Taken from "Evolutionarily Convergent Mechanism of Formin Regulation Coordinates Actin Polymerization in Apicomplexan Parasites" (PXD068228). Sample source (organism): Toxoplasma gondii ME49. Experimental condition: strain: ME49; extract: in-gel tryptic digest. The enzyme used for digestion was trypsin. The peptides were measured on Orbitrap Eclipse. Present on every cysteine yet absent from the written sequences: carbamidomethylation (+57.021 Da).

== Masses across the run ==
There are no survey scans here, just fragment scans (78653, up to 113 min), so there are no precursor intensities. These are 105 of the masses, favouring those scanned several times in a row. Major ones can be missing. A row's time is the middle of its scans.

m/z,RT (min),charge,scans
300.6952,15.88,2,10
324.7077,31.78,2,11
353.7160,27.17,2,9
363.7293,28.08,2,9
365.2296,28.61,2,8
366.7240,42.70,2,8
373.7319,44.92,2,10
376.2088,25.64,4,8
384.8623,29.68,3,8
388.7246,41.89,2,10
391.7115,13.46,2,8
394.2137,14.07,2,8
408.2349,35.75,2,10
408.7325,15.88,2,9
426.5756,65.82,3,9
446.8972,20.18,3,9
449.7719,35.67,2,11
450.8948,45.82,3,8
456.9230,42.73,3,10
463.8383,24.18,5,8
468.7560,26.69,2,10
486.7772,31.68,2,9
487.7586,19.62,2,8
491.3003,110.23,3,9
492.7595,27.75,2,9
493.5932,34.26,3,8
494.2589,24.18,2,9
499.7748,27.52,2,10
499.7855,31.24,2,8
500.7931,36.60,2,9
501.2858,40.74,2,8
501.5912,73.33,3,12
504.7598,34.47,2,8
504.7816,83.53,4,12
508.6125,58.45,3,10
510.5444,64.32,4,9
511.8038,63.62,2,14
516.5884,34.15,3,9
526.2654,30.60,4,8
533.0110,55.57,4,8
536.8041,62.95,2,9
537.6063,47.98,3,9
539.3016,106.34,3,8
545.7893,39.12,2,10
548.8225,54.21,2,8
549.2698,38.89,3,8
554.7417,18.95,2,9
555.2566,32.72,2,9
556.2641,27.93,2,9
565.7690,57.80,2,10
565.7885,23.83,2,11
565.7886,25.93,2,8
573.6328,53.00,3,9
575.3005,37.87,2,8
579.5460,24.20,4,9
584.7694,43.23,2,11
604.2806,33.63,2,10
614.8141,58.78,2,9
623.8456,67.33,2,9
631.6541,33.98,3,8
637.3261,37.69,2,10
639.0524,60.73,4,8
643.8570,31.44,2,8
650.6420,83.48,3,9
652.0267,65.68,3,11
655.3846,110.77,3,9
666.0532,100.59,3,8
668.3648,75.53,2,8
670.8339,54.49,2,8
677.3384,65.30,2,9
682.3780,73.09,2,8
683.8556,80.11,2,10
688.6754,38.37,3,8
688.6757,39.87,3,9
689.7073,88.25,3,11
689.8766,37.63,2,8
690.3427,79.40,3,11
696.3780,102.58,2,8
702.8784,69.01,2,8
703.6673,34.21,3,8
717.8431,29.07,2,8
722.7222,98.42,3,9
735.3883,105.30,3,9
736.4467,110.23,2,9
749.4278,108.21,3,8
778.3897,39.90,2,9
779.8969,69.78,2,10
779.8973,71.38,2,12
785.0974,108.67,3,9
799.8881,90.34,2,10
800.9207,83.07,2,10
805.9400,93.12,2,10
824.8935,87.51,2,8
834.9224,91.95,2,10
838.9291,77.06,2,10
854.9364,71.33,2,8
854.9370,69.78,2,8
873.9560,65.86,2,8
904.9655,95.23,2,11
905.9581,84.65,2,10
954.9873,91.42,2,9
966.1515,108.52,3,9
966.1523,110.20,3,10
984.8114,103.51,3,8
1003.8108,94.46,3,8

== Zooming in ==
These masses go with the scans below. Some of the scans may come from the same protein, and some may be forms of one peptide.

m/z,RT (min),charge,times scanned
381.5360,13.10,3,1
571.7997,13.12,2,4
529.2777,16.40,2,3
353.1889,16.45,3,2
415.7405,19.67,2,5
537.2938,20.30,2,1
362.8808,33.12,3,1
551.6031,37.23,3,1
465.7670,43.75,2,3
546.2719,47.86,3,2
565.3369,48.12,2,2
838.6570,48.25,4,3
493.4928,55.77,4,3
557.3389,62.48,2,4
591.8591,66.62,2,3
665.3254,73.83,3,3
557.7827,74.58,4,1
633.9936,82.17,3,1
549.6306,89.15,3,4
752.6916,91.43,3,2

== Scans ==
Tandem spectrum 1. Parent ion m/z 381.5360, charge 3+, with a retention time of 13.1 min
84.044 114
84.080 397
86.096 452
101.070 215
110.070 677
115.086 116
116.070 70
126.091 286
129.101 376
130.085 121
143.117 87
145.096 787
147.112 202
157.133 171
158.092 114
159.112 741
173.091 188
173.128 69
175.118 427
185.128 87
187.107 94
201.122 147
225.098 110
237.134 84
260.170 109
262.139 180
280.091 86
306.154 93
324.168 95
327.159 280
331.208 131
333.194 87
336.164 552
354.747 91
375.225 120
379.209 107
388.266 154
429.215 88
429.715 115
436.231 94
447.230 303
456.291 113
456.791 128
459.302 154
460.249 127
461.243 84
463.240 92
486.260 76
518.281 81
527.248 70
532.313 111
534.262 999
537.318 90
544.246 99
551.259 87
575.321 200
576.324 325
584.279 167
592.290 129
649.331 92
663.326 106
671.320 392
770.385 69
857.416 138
Fragment matches:
  175.12 y1
  447.23 y5
  534.26 y6
  671.32 y7
  336.16 y7²⁺
  770.39 y8
  857.42 y9
  429.22 y9²⁺
  173.09 b2
  158.09 y1-NH3
  327.16 y7-H2O²⁺
  145.10 a2
  157.13 internal-AI-CO
  159.11 internal-SV-CO
  173.13 internal-IS-CO
  185.13 internal-AI
  187.11 internal-SV
  201.12 internal-IS
  225.10 internal-HS
  237.13 internal-VH
  306.15 internal-SVH-H2O
  324.17 internal-SVH
  86.10 immonium L/I
  110.07 immonium H
ID: TAISVHSGGSAR 0.99
Protein: Rhoptry protein ROP9 (ROP9, S8F3X8)

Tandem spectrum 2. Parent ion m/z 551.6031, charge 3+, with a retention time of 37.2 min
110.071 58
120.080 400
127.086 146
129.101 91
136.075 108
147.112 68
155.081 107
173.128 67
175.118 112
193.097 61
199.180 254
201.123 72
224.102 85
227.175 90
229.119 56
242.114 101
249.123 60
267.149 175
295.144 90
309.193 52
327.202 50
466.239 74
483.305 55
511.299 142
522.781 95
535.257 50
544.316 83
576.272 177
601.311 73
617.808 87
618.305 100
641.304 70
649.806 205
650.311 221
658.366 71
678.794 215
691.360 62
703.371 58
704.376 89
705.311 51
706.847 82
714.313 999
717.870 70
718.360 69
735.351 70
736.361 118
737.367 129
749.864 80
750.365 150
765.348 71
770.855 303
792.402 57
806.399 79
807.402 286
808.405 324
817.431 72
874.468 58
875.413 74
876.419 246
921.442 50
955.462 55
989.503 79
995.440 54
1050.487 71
Fragment matches:
  175.12 y1
  544.32 y5
  691.36 y6
  792.40 y7
  921.44 y8
  1050.49 y9
  576.27 y10²⁺
  649.81 y11²⁺
  749.86 y13²⁺
  155.08 b2
  242.11 b3
  617.81 y11-CH4SO²⁺
  224.10 b3-H2O
  127.09 a2
  120.08 immonium F
  618.31 y11-CH4SO²⁺+i
  650.31 y11²⁺+i
ID: GPSLFTEETM[Oxidation]GPSKR 0.99
Protein: Rhoptry protein ROP9 (ROP9, S8F3X8)

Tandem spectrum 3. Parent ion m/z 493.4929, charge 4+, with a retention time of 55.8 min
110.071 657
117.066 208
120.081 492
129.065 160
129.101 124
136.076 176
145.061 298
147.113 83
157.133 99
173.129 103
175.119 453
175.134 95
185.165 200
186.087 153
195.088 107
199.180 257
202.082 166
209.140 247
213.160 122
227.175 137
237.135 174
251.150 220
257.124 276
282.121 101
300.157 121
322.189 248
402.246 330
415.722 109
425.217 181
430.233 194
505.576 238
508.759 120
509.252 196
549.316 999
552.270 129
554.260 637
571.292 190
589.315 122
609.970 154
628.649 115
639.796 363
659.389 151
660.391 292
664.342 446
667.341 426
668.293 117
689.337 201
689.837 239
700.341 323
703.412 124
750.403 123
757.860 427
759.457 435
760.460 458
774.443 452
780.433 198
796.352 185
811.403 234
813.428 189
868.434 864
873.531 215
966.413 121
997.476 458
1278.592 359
Fragment matches:
  175.12 y1
  402.25 y4
  549.32 y5
  664.34 y6
  811.40 y7
  868.43 y8
  997.48 y9
  1278.59 y12
  639.80 y12²⁺
  689.34 y13²⁺
  757.86 y14²⁺
  505.58 y14³⁺
  628.65 y19³⁺
  145.06 b2
  202.08 b3
  552.27 b12²⁺
  117.07 a2
  129.07 internal-GA
  186.09 internal-GGA
  195.09 internal-GH
  209.14 internal-HV-CO
  237.14 internal-HV
  251.15 internal-IH
  257.12 internal-GGAA
  282.12 internal-SGH
  322.19 internal-AIH
  110.07 immonium H
  120.08 immonium F
  689.84 y13²⁺+i
ID: SGGAAIHVSGHEGFDFGAVR 0.99
Protein: Rhoptry protein ROP9 (ROP9, S8F3X8)

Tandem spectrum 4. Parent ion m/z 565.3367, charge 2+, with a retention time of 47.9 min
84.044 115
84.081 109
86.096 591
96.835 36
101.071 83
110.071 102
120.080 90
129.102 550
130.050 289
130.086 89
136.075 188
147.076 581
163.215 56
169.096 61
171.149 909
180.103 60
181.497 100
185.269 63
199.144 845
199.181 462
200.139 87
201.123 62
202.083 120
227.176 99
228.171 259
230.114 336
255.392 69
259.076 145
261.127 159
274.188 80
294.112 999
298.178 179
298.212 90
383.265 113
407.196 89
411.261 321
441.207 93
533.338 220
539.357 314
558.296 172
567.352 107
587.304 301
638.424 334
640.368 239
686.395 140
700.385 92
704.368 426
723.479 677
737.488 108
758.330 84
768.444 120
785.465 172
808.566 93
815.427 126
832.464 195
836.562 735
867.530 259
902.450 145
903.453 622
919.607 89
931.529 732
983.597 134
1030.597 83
Fragment matches:
  147.08 y1
  294.11 y2
  407.20 y3
  704.37 y6
  832.46 y7
  931.53 y8
  1030.60 y9
  199.14 b2
  298.21 b3
  723.48 b7
  836.56 b8
  983.60 b9
  130.05 y1-NH3
  230.11 y2-CH4SO
  640.37 y6-CH4SO
  815.43 y7-NH3
  867.53 y8-CH4SO
  171.15 a2
  808.57 a8
  533.34 p-CH4SO²⁺
  199.18 internal-LI-CO
  201.12 internal-SL
  227.18 internal-LI
  228.17 internal-VK
  261.13 internal-IM[Oxidation]
  298.18 internal-PSL
  411.26 internal-PSLI
  558.30 internal-PSLIM[Oxidation]
  84.04 immonium Q-NH3
  84.08 immonium K-NH3
  86.10 immonium L/I
  101.07 immonium Q
ID: VVVKPSLIM[Oxidation]Q 0.99
Protein: Rhoptry protein ROP9 (ROP9, S8F3X8)

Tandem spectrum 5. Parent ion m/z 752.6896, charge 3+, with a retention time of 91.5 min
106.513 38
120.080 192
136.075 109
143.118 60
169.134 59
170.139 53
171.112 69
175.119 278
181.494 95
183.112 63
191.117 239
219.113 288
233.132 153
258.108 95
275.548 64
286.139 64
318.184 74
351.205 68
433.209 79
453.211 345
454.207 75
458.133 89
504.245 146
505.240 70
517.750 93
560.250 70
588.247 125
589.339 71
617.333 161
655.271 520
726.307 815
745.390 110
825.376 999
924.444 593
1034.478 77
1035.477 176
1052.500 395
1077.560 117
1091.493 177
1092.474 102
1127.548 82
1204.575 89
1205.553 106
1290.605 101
Fragment matches:
  175.12 y1
  453.21 y3
  655.27 y5
  726.31 y6
  825.38 y7
  924.44 y8
  1052.50 y9
  219.11 b2
  318.18 b3
  433.21 b4
  504.25 b5
  617.33 b6
  745.39 b7
  1034.48 b9
  1091.49 b10
  1204.58 b11
  454.21 y8-NH3²⁺
  1035.48 y9-NH3
  517.75 y9-H2O²⁺
  191.12 a2
  589.34 a6
  143.12 internal-GI-CO
  171.11 internal-GI
  258.11 internal-QE
  286.14 internal-VDA
  120.08 immonium F
  136.08 immonium Y
ID: AFVDAIQECGIQVVASDYDR 0.99
Protein: Rhoptry protein ROP9 (ROP9, S8F3X8)

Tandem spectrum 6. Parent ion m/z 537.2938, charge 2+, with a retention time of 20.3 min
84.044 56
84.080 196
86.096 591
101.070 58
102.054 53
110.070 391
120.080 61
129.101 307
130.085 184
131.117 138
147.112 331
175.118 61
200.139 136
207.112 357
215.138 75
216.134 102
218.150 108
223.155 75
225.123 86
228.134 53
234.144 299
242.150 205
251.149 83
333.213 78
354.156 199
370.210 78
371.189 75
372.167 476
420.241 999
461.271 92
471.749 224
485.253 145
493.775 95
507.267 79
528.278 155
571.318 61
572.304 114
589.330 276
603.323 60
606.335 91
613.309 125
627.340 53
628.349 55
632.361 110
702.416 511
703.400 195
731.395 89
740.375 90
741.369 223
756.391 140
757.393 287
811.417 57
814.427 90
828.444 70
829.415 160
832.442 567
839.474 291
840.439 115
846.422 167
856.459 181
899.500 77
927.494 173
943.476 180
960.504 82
Fragment matches:
  147.11 y1
  234.14 y2
  333.21 y3
  461.27 y4
  589.33 y5
  702.42 y6
  839.47 y7
  420.24 y7²⁺
  493.78 y8²⁺
  372.17 b3
  485.25 b4
  613.31 b5
  741.37 b6
  371.19 b6²⁺
  840.44 b7
  129.10 y1-H2O
  130.09 y1-NH3
  216.13 y2-H2O
  571.32 y5-H2O
  572.30 y5-NH3
  354.16 b3-H2O
  207.11 a2
  200.14 internal-QV-CO
  223.16 internal-HI-CO
  228.13 internal-QV
  242.15 internal-IQ
  251.15 internal-HI
  370.21 internal-IQQ
  507.27 internal-HIQQ
  84.04 immonium Q-NH3
  84.08 immonium K-NH3
  86.10 immonium L/I
  101.07 immonium Q
  110.07 immonium H
  120.08 immonium F
ID: SFHIQQVSK 0.90
Protein: Rhoptry protein ROP9 (ROP9, S8F3X8)

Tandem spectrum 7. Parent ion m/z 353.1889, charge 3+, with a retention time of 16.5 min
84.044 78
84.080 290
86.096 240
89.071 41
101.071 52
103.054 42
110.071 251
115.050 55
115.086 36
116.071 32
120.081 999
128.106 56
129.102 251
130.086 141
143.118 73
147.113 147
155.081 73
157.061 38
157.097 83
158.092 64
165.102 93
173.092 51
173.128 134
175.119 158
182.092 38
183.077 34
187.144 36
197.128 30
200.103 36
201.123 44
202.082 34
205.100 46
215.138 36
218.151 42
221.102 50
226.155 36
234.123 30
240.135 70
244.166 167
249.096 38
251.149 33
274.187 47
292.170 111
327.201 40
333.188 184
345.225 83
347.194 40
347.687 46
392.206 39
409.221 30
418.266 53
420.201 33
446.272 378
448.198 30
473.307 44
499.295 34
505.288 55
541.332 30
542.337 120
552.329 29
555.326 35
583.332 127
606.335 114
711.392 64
Fragment matches:
  175.12 y1
  333.19 y3
  446.27 y4
  583.33 y5
  292.17 y5²⁺
  711.39 y6
  158.09 y1-NH3
  347.19 y6-H2O²⁺
  347.69 y6-NH3²⁺
  187.14 internal-LT-CO
  197.13 internal-LT-H2O
  200.10 internal-QA
  215.14 internal-LT
  251.15 internal-HL
  409.22 internal-HLTG
  84.04 immonium Q-NH3
  86.10 immonium L/I
  101.07 immonium Q
  110.07 immonium H
  120.08 immonium F
ID: FQAQHLTGR 0.99
Protein: Rhoptry protein ROP9 (ROP9, S8F3X8)

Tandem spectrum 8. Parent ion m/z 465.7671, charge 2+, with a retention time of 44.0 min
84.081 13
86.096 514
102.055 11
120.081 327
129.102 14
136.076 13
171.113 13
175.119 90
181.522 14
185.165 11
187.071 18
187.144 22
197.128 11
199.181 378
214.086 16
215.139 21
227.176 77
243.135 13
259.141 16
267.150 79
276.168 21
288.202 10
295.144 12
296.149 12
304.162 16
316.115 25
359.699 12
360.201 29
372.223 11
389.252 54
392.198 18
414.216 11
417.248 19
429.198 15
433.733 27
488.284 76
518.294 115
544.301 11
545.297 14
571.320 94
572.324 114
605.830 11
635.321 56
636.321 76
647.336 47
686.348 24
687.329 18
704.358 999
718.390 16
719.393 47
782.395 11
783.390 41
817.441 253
Fragment matches:
  175.12 y1
  276.17 y2
  389.25 y3
  518.29 y4
  647.34 y5
  704.36 y6
  817.44 y7
  227.18 b2
  259.14 y2-NH3
  372.22 y3-NH3
  686.35 y6-H2O
  687.33 y6-NH3
  199.18 a2
  171.11 internal-LG
  187.07 internal-GE
  187.14 internal-LT-CO
  197.13 internal-LT-H2O
  215.14 internal-LT
  243.14 internal-EL
  316.12 internal-GEE
  429.20 internal-LGEE
  86.10 immonium L/I
  102.06 immonium E
ID: LLGEELTR 0.99
Protein: Rhoptry protein ROP9 (ROP9, S8F3X8)

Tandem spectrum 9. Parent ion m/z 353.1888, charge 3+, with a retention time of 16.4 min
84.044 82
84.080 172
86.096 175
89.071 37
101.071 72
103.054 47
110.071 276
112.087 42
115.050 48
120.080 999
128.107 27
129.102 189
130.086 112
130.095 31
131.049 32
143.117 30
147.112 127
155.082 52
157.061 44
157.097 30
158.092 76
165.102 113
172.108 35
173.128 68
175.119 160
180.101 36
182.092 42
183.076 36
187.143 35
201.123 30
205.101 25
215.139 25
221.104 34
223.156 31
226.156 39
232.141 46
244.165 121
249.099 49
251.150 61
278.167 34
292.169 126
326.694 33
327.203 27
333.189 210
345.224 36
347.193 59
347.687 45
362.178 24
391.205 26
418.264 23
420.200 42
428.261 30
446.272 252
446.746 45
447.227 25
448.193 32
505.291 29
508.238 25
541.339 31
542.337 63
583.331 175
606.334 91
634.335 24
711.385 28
Same precursor as scan 7 and at about the same time. The peaks in common include scan 7's y1, y3, y4, y5, y5²⁺ and y6.
Fragment matches:
  175.12 y1
  232.14 y2
  333.19 y3
  446.27 y4
  583.33 y5
  292.17 y5²⁺
  711.39 y6
  158.09 y1-NH3
  428.26 y4-H2O
  347.69 y6-NH3²⁺
  446.75 y8-H2O²⁺
  187.14 internal-LT-CO
  215.14 internal-LT
  223.16 internal-HL-CO
  251.15 internal-HL
  84.04 immonium Q-NH3
  86.10 immonium L/I
  101.07 immonium Q
  110.07 immonium H
  112.09 immonium R-NH3
  120.08 immonium F
ID: FQAQHLTGR 0.99
Protein: Rhoptry protein ROP9 (ROP9, S8F3X8)

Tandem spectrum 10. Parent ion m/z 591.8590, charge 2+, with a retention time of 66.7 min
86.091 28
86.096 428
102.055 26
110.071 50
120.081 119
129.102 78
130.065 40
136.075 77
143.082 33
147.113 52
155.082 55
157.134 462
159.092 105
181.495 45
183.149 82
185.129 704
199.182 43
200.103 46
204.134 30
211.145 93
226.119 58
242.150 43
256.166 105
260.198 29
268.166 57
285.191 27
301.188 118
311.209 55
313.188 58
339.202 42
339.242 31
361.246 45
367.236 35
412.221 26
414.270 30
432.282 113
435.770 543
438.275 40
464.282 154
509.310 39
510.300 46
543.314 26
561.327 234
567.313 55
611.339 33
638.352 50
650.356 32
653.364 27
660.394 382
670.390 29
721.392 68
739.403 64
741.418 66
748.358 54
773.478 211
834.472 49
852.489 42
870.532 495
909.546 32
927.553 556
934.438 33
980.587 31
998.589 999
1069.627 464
Fragment matches:
  147.11 y1
  260.20 y2
  361.25 y3
  432.28 y4
  561.33 y5
  660.39 y6
  773.48 y7
  870.53 y8
  435.77 y8²⁺
  927.55 y9
  464.28 y9²⁺
  998.59 y10
  1069.63 y11
  185.13 b2
  256.17 b3
  313.19 b4
  129.10 y1-H2O
  414.27 y4-H2O
  543.31 y5-H2O
  909.55 y9-H2O
  980.59 y10-H2O
  157.13 a2
  285.19 a4
  143.08 internal-AA
  155.08 internal-GP
  183.15 internal-PL-CO
  200.10 internal-AAG
  211.15 internal-PL
  226.12 internal-AGP
  268.17 internal-GPL
  339.20 internal-AGPL
  367.24 internal-GPLV
  611.34 internal-PLVEAT
  86.10 immonium L/I
  102.06 immonium E
ID: IAAGPLVEATLK 0.99
Protein: Rhoptry protein ROP9 (ROP9, S8F3X8)

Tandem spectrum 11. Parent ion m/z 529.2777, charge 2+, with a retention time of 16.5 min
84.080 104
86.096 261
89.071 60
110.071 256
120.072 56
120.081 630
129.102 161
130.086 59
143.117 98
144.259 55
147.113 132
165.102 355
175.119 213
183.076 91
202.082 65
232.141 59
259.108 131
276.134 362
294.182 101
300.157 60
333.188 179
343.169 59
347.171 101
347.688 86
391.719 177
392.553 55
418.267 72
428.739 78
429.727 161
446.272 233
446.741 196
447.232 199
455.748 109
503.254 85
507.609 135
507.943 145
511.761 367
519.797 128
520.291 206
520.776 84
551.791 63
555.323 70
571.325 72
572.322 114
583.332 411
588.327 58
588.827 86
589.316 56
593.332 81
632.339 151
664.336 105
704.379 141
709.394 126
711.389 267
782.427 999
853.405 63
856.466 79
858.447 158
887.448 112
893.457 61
The same neutral mass as scan 9, at another charge and at about the same time. Shared peaks include scan 9's y1, y2, y3, y4, y5 and y6.
Fragment matches:
  175.12 y1
  232.14 y2
  333.19 y3
  446.27 y4
  583.33 y5
  711.39 y6
  782.43 y7
  391.72 y7²⁺
  455.75 y8²⁺
  276.13 b2
  347.17 b3
  347.69 y6-NH3²⁺
  893.46 y8-NH3
  446.74 y8-H2O²⁺
  447.23 y8-NH3²⁺
  259.11 b2-NH3
  86.10 immonium L/I
  110.07 immonium H
  120.08 immonium F
ID: FQAQHLTGR 0.90
Protein: Rhoptry protein ROP9 (ROP9, S8F3X8)

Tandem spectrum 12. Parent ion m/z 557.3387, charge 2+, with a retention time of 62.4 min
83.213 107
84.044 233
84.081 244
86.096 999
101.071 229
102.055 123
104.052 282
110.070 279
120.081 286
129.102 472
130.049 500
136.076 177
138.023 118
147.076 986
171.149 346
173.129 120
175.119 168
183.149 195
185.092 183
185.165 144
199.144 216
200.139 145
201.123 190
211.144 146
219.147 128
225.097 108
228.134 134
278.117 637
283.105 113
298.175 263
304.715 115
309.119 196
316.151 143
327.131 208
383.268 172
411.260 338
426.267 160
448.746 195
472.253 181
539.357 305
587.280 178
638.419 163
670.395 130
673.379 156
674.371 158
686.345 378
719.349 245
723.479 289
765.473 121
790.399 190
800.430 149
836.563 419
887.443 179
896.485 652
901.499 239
Compared with scan 4, this peptide measures about 16.00 Da lighter. The peaks in common include that scan's b2, b7, b8 and y1. Moved by the same mass: that scan's y2 to 278.12.
Fragment matches:
  147.08 y1
  278.12 y2
  199.14 b2
  723.48 b7
  836.56 b8
  130.05 y1-NH3
  171.15 a2
  298.18 internal-PSL
  411.26 internal-PSLI
  84.04 immonium Q-NH3
  84.08 immonium K-NH3
  86.10 immonium L/I
  101.07 immonium Q
  104.05 immonium M
ID: VVVKPSLIMQ 0.90
Protein: Rhoptry protein ROP9 (ROP9, S8F3X8)

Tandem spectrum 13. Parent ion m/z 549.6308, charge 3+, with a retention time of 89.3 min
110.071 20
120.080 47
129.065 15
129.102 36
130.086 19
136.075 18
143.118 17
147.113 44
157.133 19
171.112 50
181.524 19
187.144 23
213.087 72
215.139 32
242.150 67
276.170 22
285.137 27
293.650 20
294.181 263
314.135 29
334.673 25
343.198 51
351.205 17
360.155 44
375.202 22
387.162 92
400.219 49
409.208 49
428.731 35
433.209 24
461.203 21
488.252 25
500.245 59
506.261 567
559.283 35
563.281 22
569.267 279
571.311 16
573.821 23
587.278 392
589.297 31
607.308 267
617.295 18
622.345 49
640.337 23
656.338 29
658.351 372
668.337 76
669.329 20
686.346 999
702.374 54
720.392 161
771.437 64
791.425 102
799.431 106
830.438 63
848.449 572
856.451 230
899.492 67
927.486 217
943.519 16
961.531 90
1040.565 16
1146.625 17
Fragment matches:
  147.11 y1
  294.18 y2
  409.21 y3
  506.26 y4
  607.31 y5
  720.39 y6
  791.43 y7
  848.45 y8
  961.53 y9
  387.16 b3
  500.25 b4
  587.28 b5
  686.35 b6
  799.43 b7
  400.22 b7²⁺
  856.45 b8
  428.73 b8²⁺
  927.49 b9
  1040.57 b10
  571.31 b11²⁺
  129.10 y1-H2O
  130.09 y1-NH3
  276.17 y2-H2O
  488.25 y4-H2O
  589.30 y5-H2O
  830.44 y8-H2O
  943.52 y9-H2O
  622.35 y12-NH3²⁺
  569.27 b5-H2O
  285.14 b5-H2O²⁺
  668.34 b6-H2O
  334.67 b6-H2O²⁺
  559.28 a5
  658.35 a6
  771.44 a7
  899.49 a9
  129.07 internal-GA
  143.12 internal-LG-CO
  171.11 internal-LG
  187.14 internal-LT-CO
  213.09 internal-PD
  215.14 internal-LT
  242.15 internal-LGA
  314.14 internal-TPD
  343.20 internal-GALT
  360.16 internal-PDF
  461.20 internal-TPDF
  120.08 immonium F
ID: RDDLSVLGALTPDFK 0.99
Protein: Rhoptry protein ROP9 (ROP9, S8F3X8)

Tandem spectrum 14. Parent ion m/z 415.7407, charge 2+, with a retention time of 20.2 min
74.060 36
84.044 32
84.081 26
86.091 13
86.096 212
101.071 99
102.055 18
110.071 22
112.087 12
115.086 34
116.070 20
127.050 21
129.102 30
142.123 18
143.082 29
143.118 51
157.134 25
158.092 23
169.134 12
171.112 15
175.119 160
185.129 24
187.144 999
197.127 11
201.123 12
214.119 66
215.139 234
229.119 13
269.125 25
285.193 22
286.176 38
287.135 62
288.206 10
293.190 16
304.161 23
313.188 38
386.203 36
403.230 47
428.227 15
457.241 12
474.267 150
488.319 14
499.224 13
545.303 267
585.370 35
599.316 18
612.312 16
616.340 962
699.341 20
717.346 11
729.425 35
Fragment matches:
  175.12 y1
  304.16 y2
  403.23 y3
  474.27 y4
  545.30 y5
  616.34 y6
  729.43 y7
  215.14 b2
  286.18 b3
  158.09 y1-NH3
  287.14 y2-NH3
  386.20 y3-NH3
  457.24 y4-NH3
  599.32 y6-NH3
  197.13 b2-H2O
  74.06 a1
  187.14 a2
  115.09 internal-AA-CO
  143.08 internal-AA
  143.12 internal-AV-CO
  157.13 internal-LA-CO
  171.11 internal-AV
  185.13 internal-LA
  201.12 internal-VE-CO
  214.12 internal-AAA
  229.12 internal-VE
  313.19 internal-AAAV
  84.04 immonium E-H2O
  86.10 immonium L/I
  102.06 immonium E
  112.09 immonium R-NH3
ID: TLAAAVER 0.99
Protein: Rhoptry protein ROP9 (ROP9, S8F3X8)

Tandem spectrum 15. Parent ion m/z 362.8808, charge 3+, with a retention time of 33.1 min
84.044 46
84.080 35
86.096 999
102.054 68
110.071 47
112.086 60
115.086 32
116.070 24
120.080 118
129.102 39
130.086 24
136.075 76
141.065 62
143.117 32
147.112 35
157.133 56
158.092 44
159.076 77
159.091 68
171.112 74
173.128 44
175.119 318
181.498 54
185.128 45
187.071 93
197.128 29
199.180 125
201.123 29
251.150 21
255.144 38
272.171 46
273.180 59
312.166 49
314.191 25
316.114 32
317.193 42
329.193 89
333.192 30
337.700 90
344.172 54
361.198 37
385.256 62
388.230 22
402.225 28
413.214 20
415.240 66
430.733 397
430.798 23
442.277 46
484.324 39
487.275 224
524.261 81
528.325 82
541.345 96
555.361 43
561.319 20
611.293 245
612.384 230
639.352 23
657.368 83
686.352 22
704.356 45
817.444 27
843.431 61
Fragment matches:
  175.12 y1
  273.18 y4²⁺
  337.70 y5²⁺
  402.23 y6²⁺
  430.73 y7²⁺
  487.28 y8²⁺
  158.09 y1-NH3
  314.19 y2-NH3
  415.24 y3-NH3
  528.33 y4-NH3
  657.37 y5-NH3
  843.43 y7-NH3
  199.18 a2
  143.12 internal-LG-CO
  159.08 internal-GE-CO
  171.11 internal-LG
  187.07 internal-GE
  316.11 internal-GEE
  84.04 immonium E-H2O
  86.10 immonium L/I
  102.05 immonium E
  112.09 immonium R-NH3
ID: LLGEELTRR 0.99
Protein: Rhoptry protein ROP9 (ROP9, S8F3X8)

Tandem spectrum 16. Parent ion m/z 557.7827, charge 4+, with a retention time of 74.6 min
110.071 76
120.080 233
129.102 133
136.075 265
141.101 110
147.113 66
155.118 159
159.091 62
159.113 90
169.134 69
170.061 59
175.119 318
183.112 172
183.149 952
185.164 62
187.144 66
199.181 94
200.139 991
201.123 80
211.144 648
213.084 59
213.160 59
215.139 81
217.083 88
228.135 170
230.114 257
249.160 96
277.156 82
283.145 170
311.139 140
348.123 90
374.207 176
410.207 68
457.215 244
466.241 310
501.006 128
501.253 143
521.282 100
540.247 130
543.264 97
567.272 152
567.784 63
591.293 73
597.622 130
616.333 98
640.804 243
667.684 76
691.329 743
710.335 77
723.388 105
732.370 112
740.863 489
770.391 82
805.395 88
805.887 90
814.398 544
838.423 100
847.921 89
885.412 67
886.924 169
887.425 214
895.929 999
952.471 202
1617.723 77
Fragment matches:
  175.12 y1
  466.24 y8²⁺
  567.27 y10²⁺
  640.80 y11²⁺
  691.33 y12²⁺
  740.86 y13²⁺
  814.40 y14²⁺
  543.26 y14³⁺
  895.93 y15²⁺
  597.62 y15³⁺
  952.47 y16²⁺
  501.01 y17⁴⁺
  228.14 b2
  805.40 y14-H2O²⁺
  805.89 y14-NH3²⁺
  886.92 y15-H2O²⁺
  200.14 a2
  183.11 internal-VT-H2O
  183.15 internal-IP-CO
  201.12 internal-VT
  211.14 internal-IP
  249.16 internal-IY-CO
  277.16 internal-IY
  283.15 internal-YF-CO
  311.14 internal-YF
  374.21 internal-PIY
  410.21 internal-YFV
  457.22 internal-GENR
  120.08 immonium F
  136.08 immonium Y
  501.25 y17⁴⁺+i
  887.43 y15-H2O²⁺+i
ID: NIPIYFVTFSDKGENRGDR 0.99
Protein: Rhoptry protein ROP9 (ROP9, S8F3X8)

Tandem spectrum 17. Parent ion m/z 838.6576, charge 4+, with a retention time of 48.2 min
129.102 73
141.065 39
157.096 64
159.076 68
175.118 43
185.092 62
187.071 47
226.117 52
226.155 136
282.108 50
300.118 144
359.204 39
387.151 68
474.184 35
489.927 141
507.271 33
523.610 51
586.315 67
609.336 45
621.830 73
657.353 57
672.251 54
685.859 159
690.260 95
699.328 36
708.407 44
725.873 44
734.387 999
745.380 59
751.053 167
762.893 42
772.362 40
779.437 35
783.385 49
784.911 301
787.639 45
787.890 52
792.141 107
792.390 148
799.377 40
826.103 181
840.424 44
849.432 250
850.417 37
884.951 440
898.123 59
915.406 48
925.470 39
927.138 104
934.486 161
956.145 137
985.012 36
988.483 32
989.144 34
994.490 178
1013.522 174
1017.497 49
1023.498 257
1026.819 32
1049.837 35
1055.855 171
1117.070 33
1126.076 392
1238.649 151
Fragment matches:
  175.12 y1
  359.20 y3
  586.32 y12²⁺
  621.83 y13²⁺
  657.35 y14²⁺
  685.86 y15²⁺
  734.39 y16²⁺
  489.93 y16³⁺
  784.91 y17²⁺
  523.61 y17³⁺
  849.43 y18²⁺
  884.95 y19²⁺
  934.49 y20²⁺
  985.01 y21²⁺
  1013.52 y22²⁺
  1126.08 y24²⁺
  751.05 y24³⁺
  1238.65 y26²⁺
  826.10 y26³⁺
  898.12 y28³⁺
  927.14 y29³⁺
  956.15 y30³⁺
  994.49 y31³⁺
  1023.50 y32³⁺
  1055.86 y33³⁺
  792.14 y33⁴⁺
  187.07 b2
  725.87 y16-NH3²⁺
  840.42 y18-H2O²⁺
  1117.07 y24-H2O²⁺
  159.08 a2
  129.10 internal-VG-CO
  157.10 internal-VG
  185.09 internal-PS
  226.12 internal-PQ
  226.16 internal-PK
  282.11 internal-PSD-H2O
  300.12 internal-PSD
  387.15 internal-PSDS
  474.18 internal-PSDSS
  609.34 internal-PKPQGT
  792.39 y33⁴⁺+i
ID: GEPSDSSSEPKPQGTVAETPGAASAAAAEVGRPSR 0.99
Protein: Rhoptry protein ROP9 (ROP9, S8F3X8)

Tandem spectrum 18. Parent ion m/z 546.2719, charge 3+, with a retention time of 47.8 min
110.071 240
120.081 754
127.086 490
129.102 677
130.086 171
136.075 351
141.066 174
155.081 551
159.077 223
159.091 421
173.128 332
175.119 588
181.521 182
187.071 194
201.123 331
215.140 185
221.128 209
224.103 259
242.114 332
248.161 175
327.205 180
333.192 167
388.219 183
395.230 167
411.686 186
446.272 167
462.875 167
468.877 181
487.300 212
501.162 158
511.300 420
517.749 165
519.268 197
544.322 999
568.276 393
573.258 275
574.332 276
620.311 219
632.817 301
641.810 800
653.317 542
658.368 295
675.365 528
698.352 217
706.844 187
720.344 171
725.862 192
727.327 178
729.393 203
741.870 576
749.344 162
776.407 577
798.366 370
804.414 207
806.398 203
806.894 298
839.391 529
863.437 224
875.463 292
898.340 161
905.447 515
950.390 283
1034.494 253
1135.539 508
Relative to scan 2, the neutral mass is about 15.99 Da lighter. Shared peaks include scan 2's b2, b3, y1 and y5. Shifted by that mass, divided by the ion's charge: that scan's y6 to 675.37, y7 to 776.41, y8 to 905.45, y9 to 1034.49, y10²⁺ to 568.28.
Fragment matches:
  175.12 y1
  487.30 y4
  544.32 y5
  675.37 y6
  776.41 y7
  905.45 y8
  1034.49 y9
  517.75 y9²⁺
  1135.54 y10
  568.28 y10²⁺
  641.81 y11²⁺
  698.35 y12²⁺
  741.87 y13²⁺
  155.08 b2
  242.11 b3
  224.10 b3-H2O
  127.09 a2
  173.13 internal-SL-CO
  201.12 internal-SL
  120.08 immonium F
ID: GPSLFTEETMGPSKR 0.99
Protein: Rhoptry protein ROP9 (ROP9, S8F3X8)

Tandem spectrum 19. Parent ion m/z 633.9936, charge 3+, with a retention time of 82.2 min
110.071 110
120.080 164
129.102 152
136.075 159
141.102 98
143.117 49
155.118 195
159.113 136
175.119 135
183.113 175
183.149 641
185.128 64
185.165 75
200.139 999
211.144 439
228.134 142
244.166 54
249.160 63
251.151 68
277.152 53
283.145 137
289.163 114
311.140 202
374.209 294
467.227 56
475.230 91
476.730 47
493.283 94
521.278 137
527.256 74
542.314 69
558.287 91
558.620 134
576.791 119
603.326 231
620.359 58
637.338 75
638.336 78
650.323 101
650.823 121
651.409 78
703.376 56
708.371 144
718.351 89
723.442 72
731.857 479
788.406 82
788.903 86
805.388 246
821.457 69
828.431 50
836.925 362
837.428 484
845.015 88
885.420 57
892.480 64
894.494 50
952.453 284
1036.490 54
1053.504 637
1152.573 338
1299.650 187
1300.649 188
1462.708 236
Against scan 16, the neutral mass is about 328.14 Da lighter. The peaks in common include that scan's b2 and y1. Moved by the same mass, divided by the ion's charge: scan 16's y11²⁺ to 476.73 (y8²⁺ here), y12²⁺ to 527.26 (y9²⁺ here), y13²⁺ to 576.79 (y10²⁺ here), y14²⁺ to 650.32 (y11²⁺ here), y15²⁺ to 731.86 (y12²⁺ here).
Fragment matches:
  175.12 y1
  289.16 y2
  475.23 y4
  603.33 y5
  718.35 y6
  805.39 y7
  952.45 y8
  476.73 y8²⁺
  1053.50 y9
  527.26 y9²⁺
  1152.57 y10
  576.79 y10²⁺
  1299.65 y11
  650.32 y11²⁺
  1462.71 y12
  731.86 y12²⁺
  788.41 y13²⁺
  836.93 y14²⁺
  558.29 y14³⁺
  228.13 b2
  1036.49 y9-NH3
  200.14 a2
  183.15 internal-IP-CO
  211.14 internal-IP
  283.15 internal-YF-CO
  311.14 internal-YF
  374.21 internal-PIY
  521.28 internal-PIYF
  120.08 immonium F
  136.08 immonium Y
  558.62 y14³⁺+i
  650.82 y11²⁺+i
  788.90 y13²⁺+i
  837.43 y14²⁺+i
  1300.65 y11+i
ID: NIPIYFVTFSDKGENR 0.99
Protein: Rhoptry protein ROP9 (ROP9, S8F3X8)

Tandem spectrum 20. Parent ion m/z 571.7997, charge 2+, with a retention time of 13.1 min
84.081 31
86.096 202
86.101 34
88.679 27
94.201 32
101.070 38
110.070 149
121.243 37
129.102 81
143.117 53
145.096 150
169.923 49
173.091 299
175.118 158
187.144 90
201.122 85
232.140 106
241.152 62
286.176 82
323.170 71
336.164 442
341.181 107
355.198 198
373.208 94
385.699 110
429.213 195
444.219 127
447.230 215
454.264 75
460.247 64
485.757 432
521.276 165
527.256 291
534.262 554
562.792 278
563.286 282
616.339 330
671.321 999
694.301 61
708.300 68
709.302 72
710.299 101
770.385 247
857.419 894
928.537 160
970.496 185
The same neutral mass as scan 1, in a different charge state and at about the same time. Recurring here: that scan's y1, y5, y6, y7, y7²⁺, y8, y9 and y9²⁺.
Fragment matches:
  175.12 y1
  447.23 y5
  534.26 y6
  671.32 y7
  336.16 y7²⁺
  770.39 y8
  385.70 y8²⁺
  857.42 y9
  429.21 y9²⁺
  970.50 y10
  485.76 y10²⁺
  521.28 y11²⁺
  173.09 b2
  286.18 b3
  373.21 b4
  355.20 b4-H2O
  454.26 b5-H2O
  145.10 a2
  562.79 p-H2O²⁺
  563.29 p-NH3²⁺
  201.12 internal-IS
  86.10 immonium L/I
  110.07 immonium H
ID: TAISVHSGGSAR 0.99
Protein: Rhoptry protein ROP9 (ROP9, S8F3X8)

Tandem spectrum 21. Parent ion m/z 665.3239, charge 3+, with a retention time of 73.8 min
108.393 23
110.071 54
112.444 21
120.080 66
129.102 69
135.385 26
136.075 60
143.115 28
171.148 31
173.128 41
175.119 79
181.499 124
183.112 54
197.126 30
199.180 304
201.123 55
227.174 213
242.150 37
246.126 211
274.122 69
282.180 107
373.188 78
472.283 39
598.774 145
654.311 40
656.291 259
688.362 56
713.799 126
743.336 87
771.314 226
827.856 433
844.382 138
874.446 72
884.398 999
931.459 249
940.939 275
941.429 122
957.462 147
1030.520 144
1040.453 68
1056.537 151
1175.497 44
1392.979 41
Fragment matches:
  175.12 y1
  598.77 y9²⁺
  656.29 y10²⁺
  713.80 y11²⁺
  771.31 y12²⁺
  827.86 y13²⁺
  884.40 y14²⁺
  940.94 y15²⁺
  227.17 b2
  199.18 a2
  120.08 immonium F
ID: ILLLDDDRANCVNFCR 0.99
Protein: Rhoptry protein ROP9 (ROP9, S8F3X8)

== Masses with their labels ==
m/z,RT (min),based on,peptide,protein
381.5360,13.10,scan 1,TAISVHSGGSAR,ROP9
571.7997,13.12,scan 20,TAISVHSGGSAR,ROP9
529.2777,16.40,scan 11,FQAQHLTGR,ROP9
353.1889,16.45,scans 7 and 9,FQAQHLTGR,ROP9
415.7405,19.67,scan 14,TLAAAVER,ROP9
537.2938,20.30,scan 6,SFHIQQVSK,ROP9
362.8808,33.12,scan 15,LLGEELTRR,ROP9
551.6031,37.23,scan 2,GPSLFTEETM[Oxidation]GPSKR,ROP9
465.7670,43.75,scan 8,LLGEELTR,ROP9
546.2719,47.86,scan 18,GPSLFTEETMGPSKR,ROP9
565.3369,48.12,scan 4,VVVKPSLIM[Oxidation]Q,ROP9
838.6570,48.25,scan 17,GEPSDSSSEPKPQGTVAETPGAASAAAAEVGRPSR,ROP9
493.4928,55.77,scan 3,SGGAAIHVSGHEGFDFGAVR,ROP9
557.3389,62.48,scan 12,VVVKPSLIMQ,ROP9
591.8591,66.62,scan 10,IAAGPLVEATLK,ROP9
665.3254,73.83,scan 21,ILLLDDDRANCVNFCR,ROP9
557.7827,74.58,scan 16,NIPIYFVTFSDKGENRGDR,ROP9
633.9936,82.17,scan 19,NIPIYFVTFSDKGENR,ROP9
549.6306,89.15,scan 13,RDDLSVLGALTPDFK,ROP9
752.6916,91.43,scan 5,AFVDAIQECGIQVVASDYDR,ROP9

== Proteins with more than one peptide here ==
- Scans 1, 2, 3, 4, 5, 6, 7, 8, 9, 10, 11, 12, 13, 14, 15, 16, 17, 18, 19, 20 and 21: 16 peptides of Rhoptry protein ROP9 (ROP9, S8F3X8). These scans cover residues 80-114, 125-139, 145-161, 166-252, 291-299 and 308-353 of its 353 residues.